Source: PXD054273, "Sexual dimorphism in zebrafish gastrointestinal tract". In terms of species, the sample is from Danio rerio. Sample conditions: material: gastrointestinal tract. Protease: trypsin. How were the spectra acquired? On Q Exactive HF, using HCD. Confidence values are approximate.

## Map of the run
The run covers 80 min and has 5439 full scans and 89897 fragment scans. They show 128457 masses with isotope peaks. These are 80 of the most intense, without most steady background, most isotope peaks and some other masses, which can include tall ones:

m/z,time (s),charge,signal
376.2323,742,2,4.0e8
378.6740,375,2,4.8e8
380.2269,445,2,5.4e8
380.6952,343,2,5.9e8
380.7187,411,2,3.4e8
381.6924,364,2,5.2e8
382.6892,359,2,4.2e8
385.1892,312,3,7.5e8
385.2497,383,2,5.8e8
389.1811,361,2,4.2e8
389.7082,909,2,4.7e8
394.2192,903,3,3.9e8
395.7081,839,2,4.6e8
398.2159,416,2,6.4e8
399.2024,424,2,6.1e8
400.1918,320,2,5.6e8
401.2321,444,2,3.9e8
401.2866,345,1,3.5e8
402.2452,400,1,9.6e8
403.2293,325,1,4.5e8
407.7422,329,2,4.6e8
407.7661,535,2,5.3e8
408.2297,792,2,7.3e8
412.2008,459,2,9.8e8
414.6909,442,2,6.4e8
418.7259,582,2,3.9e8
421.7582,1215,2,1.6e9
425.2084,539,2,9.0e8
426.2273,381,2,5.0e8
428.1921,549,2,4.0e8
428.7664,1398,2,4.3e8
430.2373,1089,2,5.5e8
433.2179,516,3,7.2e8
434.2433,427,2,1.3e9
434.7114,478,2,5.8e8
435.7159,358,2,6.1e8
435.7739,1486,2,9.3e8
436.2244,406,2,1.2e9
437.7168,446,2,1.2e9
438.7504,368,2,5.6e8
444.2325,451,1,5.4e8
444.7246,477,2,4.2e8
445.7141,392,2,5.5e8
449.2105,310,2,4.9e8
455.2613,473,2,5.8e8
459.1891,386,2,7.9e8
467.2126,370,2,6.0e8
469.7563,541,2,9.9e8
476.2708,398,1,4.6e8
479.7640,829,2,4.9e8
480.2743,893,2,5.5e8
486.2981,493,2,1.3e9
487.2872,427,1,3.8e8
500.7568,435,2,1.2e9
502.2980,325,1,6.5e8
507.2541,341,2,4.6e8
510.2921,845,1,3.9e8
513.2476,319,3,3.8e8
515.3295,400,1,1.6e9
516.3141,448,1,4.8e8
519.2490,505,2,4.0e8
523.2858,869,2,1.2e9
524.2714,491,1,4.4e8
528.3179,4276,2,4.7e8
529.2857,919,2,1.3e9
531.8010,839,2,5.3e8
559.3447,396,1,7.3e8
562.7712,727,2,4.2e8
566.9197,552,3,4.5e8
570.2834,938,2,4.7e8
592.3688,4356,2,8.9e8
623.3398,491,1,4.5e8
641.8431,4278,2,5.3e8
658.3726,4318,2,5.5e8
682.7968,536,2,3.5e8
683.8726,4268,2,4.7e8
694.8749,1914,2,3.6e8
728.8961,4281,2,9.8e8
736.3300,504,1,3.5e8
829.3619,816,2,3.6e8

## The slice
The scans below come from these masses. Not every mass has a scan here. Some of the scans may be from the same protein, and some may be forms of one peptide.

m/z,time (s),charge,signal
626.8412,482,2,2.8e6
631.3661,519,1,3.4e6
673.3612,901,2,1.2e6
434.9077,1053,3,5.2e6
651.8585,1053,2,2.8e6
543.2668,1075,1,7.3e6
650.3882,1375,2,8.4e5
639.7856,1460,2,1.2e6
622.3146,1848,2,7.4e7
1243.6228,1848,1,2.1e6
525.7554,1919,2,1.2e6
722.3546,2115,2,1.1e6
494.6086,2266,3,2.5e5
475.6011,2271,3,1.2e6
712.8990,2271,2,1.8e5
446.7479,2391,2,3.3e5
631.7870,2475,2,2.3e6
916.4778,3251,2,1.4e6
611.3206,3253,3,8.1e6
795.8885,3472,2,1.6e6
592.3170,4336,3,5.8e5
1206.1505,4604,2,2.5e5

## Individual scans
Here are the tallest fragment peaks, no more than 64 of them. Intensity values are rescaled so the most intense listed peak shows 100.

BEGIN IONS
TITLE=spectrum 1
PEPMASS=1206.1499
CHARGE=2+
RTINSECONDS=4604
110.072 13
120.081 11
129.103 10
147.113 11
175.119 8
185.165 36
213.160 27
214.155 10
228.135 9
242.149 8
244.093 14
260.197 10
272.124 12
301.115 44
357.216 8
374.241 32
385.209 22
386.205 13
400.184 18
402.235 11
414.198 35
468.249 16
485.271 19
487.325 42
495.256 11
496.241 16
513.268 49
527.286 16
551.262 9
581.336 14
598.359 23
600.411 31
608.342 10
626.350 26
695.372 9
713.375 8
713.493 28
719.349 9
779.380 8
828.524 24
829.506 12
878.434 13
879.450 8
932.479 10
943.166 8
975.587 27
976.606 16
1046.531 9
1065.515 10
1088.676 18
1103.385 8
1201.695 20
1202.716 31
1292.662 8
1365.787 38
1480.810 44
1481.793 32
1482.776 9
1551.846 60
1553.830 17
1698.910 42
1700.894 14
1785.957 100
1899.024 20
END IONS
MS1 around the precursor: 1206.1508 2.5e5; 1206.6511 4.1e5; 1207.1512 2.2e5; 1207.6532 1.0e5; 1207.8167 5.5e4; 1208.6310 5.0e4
First choice: LVGDQISFADYNLFDLLLNLK
Reliability: near certain, 99%
Protein: Glutathione S-transferase (gstp1.2, Q9DDU5)
Peaks accounted for: 1785.96: y15, 1551.85: y13, 513.27: b5, 301.12: int. GDQ, 1480.81: y12, 1698.91: y14, 487.33: y4, 1365.79: y11, 185.17: a2, 414.20: int. GDQI, 374.24: y3, 600.41: y5, 1202.72: y10, 713.49: y6, 975.59: y8, 213.16: b2, 626.35: b6, 828.52: y7, 598.36: a6, 385.21: b4, 1899.02: y16, 485.27: a5, 1088.68: y9, 400.18: int. VGDQ, 496.24: b5-NH3, 244.09: int. DQ, 272.12: int. VGD, 120.08: F immonium, 147.11: y1, 495.26: b5-H2O, 608.34: b6-H2O, 260.20: y2, 214.16: int. QI-CO, 129.10: y1-H2O, 695.37: b7-H2O, 228.14: int. NL, 242.15: int. QI, 713.38: b7, 357.22: y3-NH3

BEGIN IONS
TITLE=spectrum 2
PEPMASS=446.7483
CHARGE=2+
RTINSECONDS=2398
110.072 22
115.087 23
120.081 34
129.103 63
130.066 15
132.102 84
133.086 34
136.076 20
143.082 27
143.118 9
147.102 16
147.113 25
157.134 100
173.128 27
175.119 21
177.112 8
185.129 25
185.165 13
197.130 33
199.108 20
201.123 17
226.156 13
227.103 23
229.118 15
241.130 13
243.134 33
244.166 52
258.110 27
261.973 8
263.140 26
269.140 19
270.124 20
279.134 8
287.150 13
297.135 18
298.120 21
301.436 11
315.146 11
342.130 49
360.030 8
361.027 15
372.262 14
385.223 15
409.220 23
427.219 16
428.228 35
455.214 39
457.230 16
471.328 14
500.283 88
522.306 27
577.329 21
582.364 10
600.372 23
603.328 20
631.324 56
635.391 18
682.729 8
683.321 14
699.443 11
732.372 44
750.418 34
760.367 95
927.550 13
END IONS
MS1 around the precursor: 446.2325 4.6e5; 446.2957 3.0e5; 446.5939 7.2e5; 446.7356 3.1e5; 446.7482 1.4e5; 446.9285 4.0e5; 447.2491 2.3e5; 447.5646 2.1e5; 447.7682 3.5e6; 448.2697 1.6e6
First choice: AADLLFSR
Reliability: very likely, 90%
Protein: Ubiquitin carboxyl-terminal hydrolase 48 (usp48, A0A0R4IB93)
Peaks accounted for: 120.08: F immonium, 750.42: y6, 258.11: b3, 143.08: b2, 522.31: y4, 115.09: a2, 409.22: y3, 175.12: y1, 635.39: y5

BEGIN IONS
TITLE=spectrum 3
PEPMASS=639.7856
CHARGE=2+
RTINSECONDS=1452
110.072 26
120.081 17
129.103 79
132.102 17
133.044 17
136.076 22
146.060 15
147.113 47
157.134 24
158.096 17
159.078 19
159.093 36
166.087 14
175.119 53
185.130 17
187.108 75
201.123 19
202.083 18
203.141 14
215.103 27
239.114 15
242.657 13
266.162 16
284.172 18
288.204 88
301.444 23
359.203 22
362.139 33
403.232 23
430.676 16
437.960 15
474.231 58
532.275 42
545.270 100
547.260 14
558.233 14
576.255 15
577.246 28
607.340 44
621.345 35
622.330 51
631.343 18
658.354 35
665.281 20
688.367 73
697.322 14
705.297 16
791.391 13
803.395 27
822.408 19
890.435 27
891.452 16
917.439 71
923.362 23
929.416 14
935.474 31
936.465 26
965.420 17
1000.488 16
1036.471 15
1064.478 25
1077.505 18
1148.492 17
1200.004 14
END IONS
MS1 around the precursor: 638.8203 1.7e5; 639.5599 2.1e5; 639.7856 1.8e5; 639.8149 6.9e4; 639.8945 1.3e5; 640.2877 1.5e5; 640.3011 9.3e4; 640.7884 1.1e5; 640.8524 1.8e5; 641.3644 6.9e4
First choice: DVM(+15.99)NDGVEDLR
Reliability: near certain, 99%
Protein: Glutathione S-transferase (gstp1.2, Q9DDU5)
Peaks accounted for: 288.20: y2, 187.11: a2, 688.37: y6, 917.44: y8, 175.12: y1, 532.28: y4, 362.14: b3, 803.40: y7, 215.10: b2, 1064.48: y9, 403.23: y3, 631.34: y5

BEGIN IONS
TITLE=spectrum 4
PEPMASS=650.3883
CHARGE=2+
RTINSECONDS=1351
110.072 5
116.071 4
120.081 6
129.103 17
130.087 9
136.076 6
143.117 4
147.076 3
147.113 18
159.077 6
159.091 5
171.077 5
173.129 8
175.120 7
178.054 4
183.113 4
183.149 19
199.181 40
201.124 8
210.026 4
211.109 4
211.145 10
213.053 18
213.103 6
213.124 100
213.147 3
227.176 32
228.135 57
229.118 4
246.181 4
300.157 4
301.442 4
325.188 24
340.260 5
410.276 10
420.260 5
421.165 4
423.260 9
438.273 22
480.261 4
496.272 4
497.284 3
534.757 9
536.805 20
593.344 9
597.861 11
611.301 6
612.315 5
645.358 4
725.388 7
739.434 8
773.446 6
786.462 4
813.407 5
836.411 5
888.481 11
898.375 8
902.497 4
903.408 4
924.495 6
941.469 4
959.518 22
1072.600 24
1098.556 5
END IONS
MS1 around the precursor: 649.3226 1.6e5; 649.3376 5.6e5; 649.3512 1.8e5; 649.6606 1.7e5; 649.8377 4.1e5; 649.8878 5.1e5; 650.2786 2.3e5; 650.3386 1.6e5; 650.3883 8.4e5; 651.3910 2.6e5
First choice: ILLADKEQQLK picked at isotope +1
Reliability: near certain, 99%
Protein: a variant or close relative of Glutathione S-transferase (gstp1.2, Q9DDU5)
Peaks accounted for: 199.18: a2, 227.18: b2, 1072.60: y9, 959.52: y8, 536.81: y9^2, 147.11: y1, 129.10: y1-H2O, 888.48: y7, 593.34: y10^2, 130.09: y1-NH3, 773.45: y6, 340.26: b3, 300.16: int. LAD, 480.26: y8^2, 645.36: y5

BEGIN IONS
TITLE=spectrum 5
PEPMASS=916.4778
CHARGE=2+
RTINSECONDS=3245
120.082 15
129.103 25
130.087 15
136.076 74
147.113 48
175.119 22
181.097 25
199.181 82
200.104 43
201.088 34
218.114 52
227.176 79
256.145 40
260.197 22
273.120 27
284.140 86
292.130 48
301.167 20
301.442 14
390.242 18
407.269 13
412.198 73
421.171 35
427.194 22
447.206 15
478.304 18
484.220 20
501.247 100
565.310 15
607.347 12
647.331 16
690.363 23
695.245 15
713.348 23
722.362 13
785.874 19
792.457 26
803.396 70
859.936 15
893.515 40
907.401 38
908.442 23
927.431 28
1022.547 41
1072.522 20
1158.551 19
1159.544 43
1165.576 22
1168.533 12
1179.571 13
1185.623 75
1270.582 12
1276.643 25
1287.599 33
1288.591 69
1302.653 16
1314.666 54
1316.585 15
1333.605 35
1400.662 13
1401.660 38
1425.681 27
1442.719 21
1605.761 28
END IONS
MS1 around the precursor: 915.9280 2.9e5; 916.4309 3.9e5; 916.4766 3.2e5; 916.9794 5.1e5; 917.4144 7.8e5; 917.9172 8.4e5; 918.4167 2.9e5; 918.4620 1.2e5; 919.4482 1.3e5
First choice: LIYQEYETGKEAFIK
Reliability: near certain, 99%
Protein: Glutathione S-transferase (gstp1.2, Q9DDU5)
Peaks accounted for: 199.18: a2, 227.18: b2, 1185.62: y10, 136.08: Y immonium, 803.40: y13^2, 1314.67: y11, 147.11: y1, 1022.55: y9, 893.52: y8, 421.17: int. YQE, 1605.76: y13, 1425.68: b12, 792.46: y7, 129.10: y1-H2O, 713.35: b12^2, 260.20: y2, 1442.72: y12, 478.30: y4, 390.24: b3, 647.33: b5, 120.08: F immonium, 130.09: y1-NH3, 859.94: y14^2, 407.27: y3, 607.35: y5

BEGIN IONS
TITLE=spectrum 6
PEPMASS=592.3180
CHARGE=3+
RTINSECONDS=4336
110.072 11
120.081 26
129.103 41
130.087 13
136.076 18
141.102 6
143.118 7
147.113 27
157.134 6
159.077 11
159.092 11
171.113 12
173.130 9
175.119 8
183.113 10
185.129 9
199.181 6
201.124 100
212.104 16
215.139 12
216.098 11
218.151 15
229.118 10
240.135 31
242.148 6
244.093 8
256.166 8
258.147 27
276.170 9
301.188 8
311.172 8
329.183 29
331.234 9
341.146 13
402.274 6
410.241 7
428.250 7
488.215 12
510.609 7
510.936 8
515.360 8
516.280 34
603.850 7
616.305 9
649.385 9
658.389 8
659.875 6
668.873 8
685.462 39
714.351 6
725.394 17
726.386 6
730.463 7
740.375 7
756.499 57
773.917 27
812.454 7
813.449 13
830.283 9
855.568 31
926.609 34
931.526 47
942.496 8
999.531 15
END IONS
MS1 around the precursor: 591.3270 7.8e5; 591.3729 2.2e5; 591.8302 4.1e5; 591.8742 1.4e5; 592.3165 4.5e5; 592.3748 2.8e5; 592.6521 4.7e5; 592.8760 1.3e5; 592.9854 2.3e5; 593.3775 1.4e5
First choice: DLPNEFKPFENILAK
Reliability: near certain, 99%
Protein: a variant or close relative of Glutathione S-transferase (gstp1.2, Q9DDU5)
Peaks accounted for: 201.12: a2, 931.53: y8, 129.10: y1-H2O, 516.28: y13^3, 147.11: y1, 773.92: y13^2, 120.08: F immonium, 725.39: y12^2, 218.15: y2, 341.15: int. PNE, 130.09: y1-NH3, 488.22: int. PNEF, 229.12: b2, 331.23: y3, 616.31: int. PNEFK, 603.85: y10^2, 714.35: b12-NH3^2

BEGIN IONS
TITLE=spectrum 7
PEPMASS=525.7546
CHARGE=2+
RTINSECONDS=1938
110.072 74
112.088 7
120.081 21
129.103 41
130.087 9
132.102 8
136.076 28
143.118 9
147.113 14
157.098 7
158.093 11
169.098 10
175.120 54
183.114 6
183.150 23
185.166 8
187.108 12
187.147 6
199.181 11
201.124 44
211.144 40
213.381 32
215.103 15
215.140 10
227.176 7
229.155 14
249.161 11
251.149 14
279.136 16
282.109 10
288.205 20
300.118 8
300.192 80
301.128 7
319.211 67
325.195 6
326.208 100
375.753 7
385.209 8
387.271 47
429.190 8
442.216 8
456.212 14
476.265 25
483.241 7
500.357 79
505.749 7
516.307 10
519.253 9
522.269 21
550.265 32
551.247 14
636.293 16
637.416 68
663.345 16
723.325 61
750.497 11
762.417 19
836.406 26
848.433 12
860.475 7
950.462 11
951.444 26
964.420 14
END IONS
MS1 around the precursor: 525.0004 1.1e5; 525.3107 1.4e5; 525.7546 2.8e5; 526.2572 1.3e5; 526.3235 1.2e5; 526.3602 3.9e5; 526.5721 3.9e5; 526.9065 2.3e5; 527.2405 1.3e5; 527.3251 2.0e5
First choice: VDISC(+57.02)PGFR
Reliability: near certain, 99%
Protein: Histone acetyltransferase type B catalytic subunit (hat1, Q66HU5)
Peaks accounted for: 300.19: a3, 723.33: y6, 175.12: y1, 951.44: y8, 836.41: y7, 476.27: y4, 120.08: F immonium, 636.29: y5, 215.10: b2, 187.11: a2, 158.09: y1-NH3, 112.09: R-NH3 immonium

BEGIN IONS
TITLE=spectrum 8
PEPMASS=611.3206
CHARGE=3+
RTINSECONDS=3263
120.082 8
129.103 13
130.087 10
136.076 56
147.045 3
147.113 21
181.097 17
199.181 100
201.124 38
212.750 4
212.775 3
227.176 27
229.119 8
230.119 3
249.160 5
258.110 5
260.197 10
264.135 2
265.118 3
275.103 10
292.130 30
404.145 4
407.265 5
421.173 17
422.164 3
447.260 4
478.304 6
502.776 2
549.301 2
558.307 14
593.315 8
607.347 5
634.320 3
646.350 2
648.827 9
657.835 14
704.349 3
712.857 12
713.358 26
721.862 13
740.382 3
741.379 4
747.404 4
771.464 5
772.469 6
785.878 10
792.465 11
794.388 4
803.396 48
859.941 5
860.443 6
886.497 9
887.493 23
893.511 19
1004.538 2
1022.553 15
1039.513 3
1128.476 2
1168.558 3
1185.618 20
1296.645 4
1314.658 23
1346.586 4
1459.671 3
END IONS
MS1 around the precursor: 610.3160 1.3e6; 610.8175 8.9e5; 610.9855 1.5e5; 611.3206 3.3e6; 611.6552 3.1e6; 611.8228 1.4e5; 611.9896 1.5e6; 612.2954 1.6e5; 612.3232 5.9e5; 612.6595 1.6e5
Same neutral mass as scan 5, in a different charge state and at about the same time. Shared peaks include that scan's y5, y7, y8, y9, y10, y11, y13^2 and y14^2.
First choice: LIYQEYETGKEAFIK
Reliability: near certain, 99%
Protein: Glutathione S-transferase (gstp1.2, Q9DDU5)
Peaks accounted for: 199.18: a2, 136.08: Y immonium, 803.40: y13^2, 292.13: int. YQ, 227.18: b2, 1314.66: y11, 147.11: y1, 1185.62: y10, 893.51: y8, 421.17: int. YQE, 1022.55: y9, 657.84: y11^2, 721.86: y12^2, 129.10: y1-H2O, 712.86: y12-H2O^2, 792.47: y7, 130.09: y1-NH3, 260.20: y2, 648.83: y11-H2O^2, 120.08: F immonium, 593.32: y10^2, 860.44: y14^2 iso1, 478.30: y4, 607.35: y5, 859.94: y14^2, 258.11: int. QE, 407.27: y3, 1296.65: y11-H2O, 447.26: y8^2, 794.39: y13-H2O^2, 704.35: b12-H2O^2, 264.14: int. YQ-CO, 1004.54: y9-H2O, 502.78: y9-H2O^2

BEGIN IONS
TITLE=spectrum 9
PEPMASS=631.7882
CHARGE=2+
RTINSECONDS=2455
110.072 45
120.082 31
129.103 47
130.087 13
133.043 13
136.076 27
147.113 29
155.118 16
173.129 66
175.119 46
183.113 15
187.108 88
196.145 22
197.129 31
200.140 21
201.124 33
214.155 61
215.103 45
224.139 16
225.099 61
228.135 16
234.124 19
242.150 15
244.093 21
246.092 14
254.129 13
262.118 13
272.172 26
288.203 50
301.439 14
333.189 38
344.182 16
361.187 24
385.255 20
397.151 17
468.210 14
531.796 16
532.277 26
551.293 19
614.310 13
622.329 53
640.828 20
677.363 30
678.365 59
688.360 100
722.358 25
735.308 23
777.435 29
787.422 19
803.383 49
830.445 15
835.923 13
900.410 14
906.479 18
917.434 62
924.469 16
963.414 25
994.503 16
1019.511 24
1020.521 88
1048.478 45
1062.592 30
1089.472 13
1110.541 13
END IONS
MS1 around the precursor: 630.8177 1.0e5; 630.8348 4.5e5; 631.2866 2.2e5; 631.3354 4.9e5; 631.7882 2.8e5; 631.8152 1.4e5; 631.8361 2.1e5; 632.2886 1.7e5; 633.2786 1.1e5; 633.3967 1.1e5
Compared with scan 3, the neutral mass is about 15.99 Da lighter. Shared peaks include that scan's b2, y1, y2, y4, y6, y7 and y8. Shifted by that mass: scan 3's y9 to 1048.48.
First choice: DVMNDGVEDLR
Reliability: near certain, 99%
Protein: Glutathione S-transferase (gstp1.2, Q9DDU5)
Peaks accounted for: 688.36: y6, 187.11: a2, 917.43: y8, 288.20: y2, 803.38: y7, 175.12: y1, 215.10: b2, 1048.48: y9, 532.28: y4, 900.41: y8-NH3, 614.31: y5-NH3

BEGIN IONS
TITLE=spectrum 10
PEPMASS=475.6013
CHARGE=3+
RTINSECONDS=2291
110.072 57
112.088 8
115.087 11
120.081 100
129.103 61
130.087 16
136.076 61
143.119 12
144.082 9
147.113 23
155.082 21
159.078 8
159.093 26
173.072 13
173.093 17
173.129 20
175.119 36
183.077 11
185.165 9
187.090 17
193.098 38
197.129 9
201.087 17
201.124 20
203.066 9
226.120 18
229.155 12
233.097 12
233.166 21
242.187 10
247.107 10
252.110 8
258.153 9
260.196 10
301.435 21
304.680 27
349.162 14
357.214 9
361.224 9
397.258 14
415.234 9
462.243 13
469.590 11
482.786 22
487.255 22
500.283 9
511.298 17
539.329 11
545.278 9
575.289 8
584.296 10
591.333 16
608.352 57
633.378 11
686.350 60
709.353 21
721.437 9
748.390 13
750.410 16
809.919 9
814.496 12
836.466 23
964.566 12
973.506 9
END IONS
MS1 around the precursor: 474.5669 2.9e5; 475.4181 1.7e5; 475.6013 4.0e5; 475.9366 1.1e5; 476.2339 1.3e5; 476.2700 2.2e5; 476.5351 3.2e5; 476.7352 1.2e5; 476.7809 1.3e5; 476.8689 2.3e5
First choice: EAFIKDLPNHLK
Reliability: near certain, 99%
Protein: Glutathione S-transferase (gstp1.2, Q9DDU5)
Peaks accounted for: 120.08: F immonium, 129.10: y1-H2O, 686.35: b6-H2O, 608.35: y5, 110.07: H immonium, 304.68: y5^2, 836.47: y7, 147.11: y1, 482.79: y8^2, 511.30: y4, 201.09: b2, 173.09: a2, 130.09: y1-NH3, 591.33: y5-NH3, 349.16: int. PNH, 397.26: y3, 964.57: y8, 539.33: y9^2, 469.59: precursor-H2O^3, 183.08: b2-H2O, 242.19: y2-H2O, 260.20: y2, 721.44: y6, 357.21: int. IKD, 361.22: y6^2, 252.11: int. NH

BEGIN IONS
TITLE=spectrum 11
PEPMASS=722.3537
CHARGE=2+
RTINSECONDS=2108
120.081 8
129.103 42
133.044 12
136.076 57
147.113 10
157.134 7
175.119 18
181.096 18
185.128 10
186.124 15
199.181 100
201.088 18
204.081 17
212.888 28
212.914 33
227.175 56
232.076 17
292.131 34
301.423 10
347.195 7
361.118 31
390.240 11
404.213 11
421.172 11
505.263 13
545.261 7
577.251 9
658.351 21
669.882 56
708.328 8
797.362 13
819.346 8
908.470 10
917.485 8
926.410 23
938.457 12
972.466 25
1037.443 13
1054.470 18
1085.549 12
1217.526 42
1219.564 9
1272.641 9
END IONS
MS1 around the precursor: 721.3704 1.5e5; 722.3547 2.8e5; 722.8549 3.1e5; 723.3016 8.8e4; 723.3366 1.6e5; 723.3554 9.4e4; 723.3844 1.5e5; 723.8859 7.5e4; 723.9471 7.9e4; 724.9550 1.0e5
Against scan 8, this peptide measures about 388.25 Da lighter. Shared peaks include that scan's b2. Moved by the same mass: that scan's y7 to 404.21 (y4 here), y8 to 505.26 (y5 here), y10 to 797.36 (y7 here), y11 to 926.41 (y8 here).
First choice: LIYQEYETGKEA
Reliability: near certain, 99%
Protein: Glutathione S-transferase (gstp1.2, Q9DDU5)
Peaks accounted for: 199.18: a2, 136.08: Y immonium, 227.18: b2, 1217.53: y10, 292.13: int. YQ, 926.41: y8, 201.09: y2-H2O, 1054.47: y9, 186.12: int. GK, 797.36: y7, 1037.44: y9-NH3, 505.26: y5, 404.21: y4, 390.24: b3, 421.17: int. YQE, 347.20: y3

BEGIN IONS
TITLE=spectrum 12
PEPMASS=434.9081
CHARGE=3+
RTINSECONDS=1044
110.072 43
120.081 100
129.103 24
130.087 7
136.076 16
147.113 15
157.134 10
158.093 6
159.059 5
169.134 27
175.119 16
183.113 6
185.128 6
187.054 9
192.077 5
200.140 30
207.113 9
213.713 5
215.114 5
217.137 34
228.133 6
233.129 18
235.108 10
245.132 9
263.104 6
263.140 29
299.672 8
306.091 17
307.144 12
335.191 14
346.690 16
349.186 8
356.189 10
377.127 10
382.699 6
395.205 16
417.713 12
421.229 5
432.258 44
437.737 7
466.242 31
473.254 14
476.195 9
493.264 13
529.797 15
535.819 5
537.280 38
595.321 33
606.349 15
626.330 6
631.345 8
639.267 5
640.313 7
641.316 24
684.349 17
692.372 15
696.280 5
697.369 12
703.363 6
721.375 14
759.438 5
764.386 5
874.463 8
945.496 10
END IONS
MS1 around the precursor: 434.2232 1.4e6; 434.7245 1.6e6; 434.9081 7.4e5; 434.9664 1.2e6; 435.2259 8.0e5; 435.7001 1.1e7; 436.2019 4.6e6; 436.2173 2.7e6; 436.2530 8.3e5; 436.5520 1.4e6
First choice: IMLADKDQQLK
Reliability: near certain, 99%
Protein: Glutathione S-transferase (gstp1.2, Q9DDU5)
Peaks accounted for: 217.14: a2, 595.32: y10^2, 129.10: y1-H2O, 147.11: y1, 529.80: y9^2, 473.25: y8^2, 945.50: y8, 245.13: b2, 874.46: y7, 631.35: y5, 130.09: y1-NH3, 437.74: y7^2, 759.44: y6

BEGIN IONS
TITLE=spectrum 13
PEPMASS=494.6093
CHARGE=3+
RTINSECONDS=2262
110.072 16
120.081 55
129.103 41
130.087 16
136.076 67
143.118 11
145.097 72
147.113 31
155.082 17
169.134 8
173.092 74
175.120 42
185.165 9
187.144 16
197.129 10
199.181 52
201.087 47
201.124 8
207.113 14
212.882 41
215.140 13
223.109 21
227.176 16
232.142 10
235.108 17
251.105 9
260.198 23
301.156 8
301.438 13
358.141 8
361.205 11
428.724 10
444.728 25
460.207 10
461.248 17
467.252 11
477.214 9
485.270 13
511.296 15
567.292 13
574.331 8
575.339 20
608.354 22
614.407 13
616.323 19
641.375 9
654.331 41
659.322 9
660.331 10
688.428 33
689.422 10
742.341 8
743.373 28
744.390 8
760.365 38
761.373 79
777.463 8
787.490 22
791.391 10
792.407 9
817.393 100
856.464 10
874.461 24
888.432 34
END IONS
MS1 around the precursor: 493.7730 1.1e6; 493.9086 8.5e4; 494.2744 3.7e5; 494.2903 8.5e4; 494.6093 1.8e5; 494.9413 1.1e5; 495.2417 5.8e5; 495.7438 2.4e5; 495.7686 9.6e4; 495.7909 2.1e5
First choice: EAFIK(+57.02)DLPNHLK
Reliability: long shot, 35%
Other contenders: EAFIKD(+57.02)LPNHLK (long shot, 35%)
Protein: Glutathione S-transferase (gstp1.2, Q9DDU5), if the peptide is right
Peaks accounted for, assuming the first: 761.37: b6, 173.09: a2, 120.08: F immonium, 201.09: b2, 129.10: y1-H2O, 147.11: y1, 743.37: b6-H2O, 874.46: b7, 260.20: y2, 608.35: y5, 461.25: b4, 130.09: y1-NH3, 110.07: H immonium, 511.30: y4, 428.72: b7-H2O^2, 856.46: b7-H2O, 641.38: y10^2

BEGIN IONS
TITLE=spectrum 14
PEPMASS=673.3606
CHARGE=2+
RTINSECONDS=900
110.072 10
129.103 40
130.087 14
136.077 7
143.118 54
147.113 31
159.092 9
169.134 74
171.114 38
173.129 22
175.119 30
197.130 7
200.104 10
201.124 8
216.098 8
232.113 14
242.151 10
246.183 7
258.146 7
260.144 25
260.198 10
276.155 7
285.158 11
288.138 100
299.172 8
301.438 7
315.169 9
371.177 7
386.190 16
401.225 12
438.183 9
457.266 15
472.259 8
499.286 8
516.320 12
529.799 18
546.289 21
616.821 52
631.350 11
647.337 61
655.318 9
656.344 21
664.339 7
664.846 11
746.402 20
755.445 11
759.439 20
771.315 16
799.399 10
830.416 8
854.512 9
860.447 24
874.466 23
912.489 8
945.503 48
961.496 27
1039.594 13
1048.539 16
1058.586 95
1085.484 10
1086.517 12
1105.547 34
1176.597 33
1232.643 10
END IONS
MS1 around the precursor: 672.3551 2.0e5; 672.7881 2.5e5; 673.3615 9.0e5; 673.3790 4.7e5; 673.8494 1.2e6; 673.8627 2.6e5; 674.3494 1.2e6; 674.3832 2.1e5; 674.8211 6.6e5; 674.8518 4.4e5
First choice: unidentified

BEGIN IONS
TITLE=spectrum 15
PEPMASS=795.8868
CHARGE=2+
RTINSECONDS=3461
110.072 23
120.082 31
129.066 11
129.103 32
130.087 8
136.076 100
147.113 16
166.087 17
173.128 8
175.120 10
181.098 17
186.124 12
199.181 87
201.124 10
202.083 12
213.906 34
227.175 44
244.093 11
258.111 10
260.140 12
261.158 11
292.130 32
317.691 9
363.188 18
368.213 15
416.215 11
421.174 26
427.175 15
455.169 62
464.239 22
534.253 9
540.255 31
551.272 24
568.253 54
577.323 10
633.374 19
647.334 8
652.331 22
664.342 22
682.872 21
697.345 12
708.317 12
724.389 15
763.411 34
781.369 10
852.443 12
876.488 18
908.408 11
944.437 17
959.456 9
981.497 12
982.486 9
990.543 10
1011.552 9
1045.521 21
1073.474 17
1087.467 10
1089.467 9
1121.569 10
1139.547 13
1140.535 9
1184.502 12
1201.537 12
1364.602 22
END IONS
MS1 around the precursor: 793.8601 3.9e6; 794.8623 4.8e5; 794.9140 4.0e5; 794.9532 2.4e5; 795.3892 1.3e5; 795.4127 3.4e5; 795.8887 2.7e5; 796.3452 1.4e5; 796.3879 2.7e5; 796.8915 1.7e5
Compared with scan 11, this peptide measures about 147.07 Da heavier. Shared peaks include that scan's b2. Shifted by that mass: that scan's y4 to 551.27 (y5 here), y5 to 652.33 (y6 here), y7 to 944.44 (y8 here), y8 to 1073.47 (y9 here), y9 to 1201.54 (y10 here).
First choice: LIYQEYETGKEAF
Reliability: near certain, 99%
Protein: Glutathione S-transferase (gstp1.2, Q9DDU5)
Peaks accounted for: 136.08: Y immonium, 199.18: a2, 227.18: b2, 120.08: F immonium, 421.17: int. YQE, 551.27: y5, 1364.60: y11, 652.33: y6, 166.09: y1, 1073.47: y9, 944.44: y8, 1201.54: y10, 1184.50: y10-NH3, 416.22: int. ETGK, 781.37: y7, 534.25: y5-NH3, 647.33: b5

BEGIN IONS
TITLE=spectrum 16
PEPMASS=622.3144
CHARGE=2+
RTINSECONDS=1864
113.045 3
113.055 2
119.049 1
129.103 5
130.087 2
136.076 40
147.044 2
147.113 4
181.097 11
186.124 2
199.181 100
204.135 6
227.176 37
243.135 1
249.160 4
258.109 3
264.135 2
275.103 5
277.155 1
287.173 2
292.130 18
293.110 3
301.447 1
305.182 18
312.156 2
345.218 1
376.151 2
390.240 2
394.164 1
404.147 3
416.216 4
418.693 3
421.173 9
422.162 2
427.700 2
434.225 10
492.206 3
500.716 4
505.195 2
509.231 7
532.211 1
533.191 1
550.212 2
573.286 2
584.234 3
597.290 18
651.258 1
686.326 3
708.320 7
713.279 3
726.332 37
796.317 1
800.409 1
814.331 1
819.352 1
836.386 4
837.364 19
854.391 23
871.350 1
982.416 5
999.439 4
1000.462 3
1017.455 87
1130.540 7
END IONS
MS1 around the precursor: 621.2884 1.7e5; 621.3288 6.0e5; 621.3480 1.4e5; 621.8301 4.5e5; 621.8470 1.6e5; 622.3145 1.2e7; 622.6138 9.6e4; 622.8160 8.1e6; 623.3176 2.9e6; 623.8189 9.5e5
Compared with scan 11, the neutral mass is about 200.08 Da lighter. The peaks in common include scan 11's b2 and b3. Shifted by that mass: scan 11's y3 to 147.11 (y1 here), y4 to 204.14 (y2 here), y5 to 305.18 (y3 here), y7 to 597.29 (y5 here), y8 to 726.33 (y6 here).
First choice: LIYQEYETGK
Reliability: near certain, 99%
Protein: Glutathione S-transferase (gstp1.2, Q9DDU5)
Peaks accounted for: 199.18: a2, 1017.46: y8, 136.08: Y immonium, 726.33: y6, 227.18: b2, 854.39: y7, 837.36: y7-NH3, 597.29: y5, 305.18: y3, 292.13: int. YQ, 434.23: y4, 421.17: int. YQE, 1130.54: y9, 509.23: y8^2, 708.32: y6-H2O, 204.14: y2, 129.10: y1-H2O, 416.22: y4-H2O, 836.39: y7-H2O, 500.72: y8-NH3^2, 147.11: y1, 249.16: int. IY-CO, 999.44: y8-H2O, 418.69: y7-H2O^2, 584.23: int. YQEY, 258.11: int. QE, 390.24: b3, 376.15: int. YET-H2O, 550.21: int. QEYE, 130.09: y1-NH3, 186.12: y2-H2O, 427.70: y7^2, 264.14: int. YQ-CO, 287.17: y3-H2O, 277.16: int. IY, 394.16: int. YET

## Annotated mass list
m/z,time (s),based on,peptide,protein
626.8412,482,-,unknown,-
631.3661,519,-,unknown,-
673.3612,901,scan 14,unknown,-
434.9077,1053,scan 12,IMLADKDQQLK,gstp1.2
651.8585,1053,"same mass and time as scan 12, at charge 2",IMLADKDQQLK,gstp1.2
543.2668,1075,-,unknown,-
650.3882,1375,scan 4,ILLADKEQQLK picked at isotope +1,a variant or close relative of gstp1.2
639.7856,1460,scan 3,DVM(+15.99)NDGVEDLR,gstp1.2
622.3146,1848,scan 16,LIYQEYETGK,gstp1.2
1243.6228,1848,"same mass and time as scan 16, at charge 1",LIYQEYETGK,gstp1.2
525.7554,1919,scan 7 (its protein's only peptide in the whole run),VDISC(+57.02)PGFR,hat1 (rests on one peptide)
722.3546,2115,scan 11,LIYQEYETGKEA,gstp1.2
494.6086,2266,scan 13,EAFIK(+57.02)DLPNHLK (only a guess),"gstp1.2, if the peptide is right"
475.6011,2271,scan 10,EAFIKDLPNHLK,gstp1.2
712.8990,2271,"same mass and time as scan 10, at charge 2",EAFIKDLPNHLK,gstp1.2
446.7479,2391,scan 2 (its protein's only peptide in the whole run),AADLLFSR,usp48 (rests on one peptide)
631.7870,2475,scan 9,DVMNDGVEDLR,gstp1.2
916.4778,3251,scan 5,LIYQEYETGKEAFIK,gstp1.2
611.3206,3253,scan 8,LIYQEYETGKEAFIK,gstp1.2
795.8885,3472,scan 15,LIYQEYETGKEAF,gstp1.2
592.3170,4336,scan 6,DLPNEFKPFENILAK,a variant or close relative of gstp1.2
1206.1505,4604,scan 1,LVGDQISFADYNLFDLLLNLK,gstp1.2

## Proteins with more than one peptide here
- Scans 1, 3, 4, 5, 6, 8, 9, 10, 11, 12, 15 and 16: 10 peptides of Glutathione S-transferase (gstp1.2, Q9DDU5) or of its close relatives. Scan 13 may belong here too.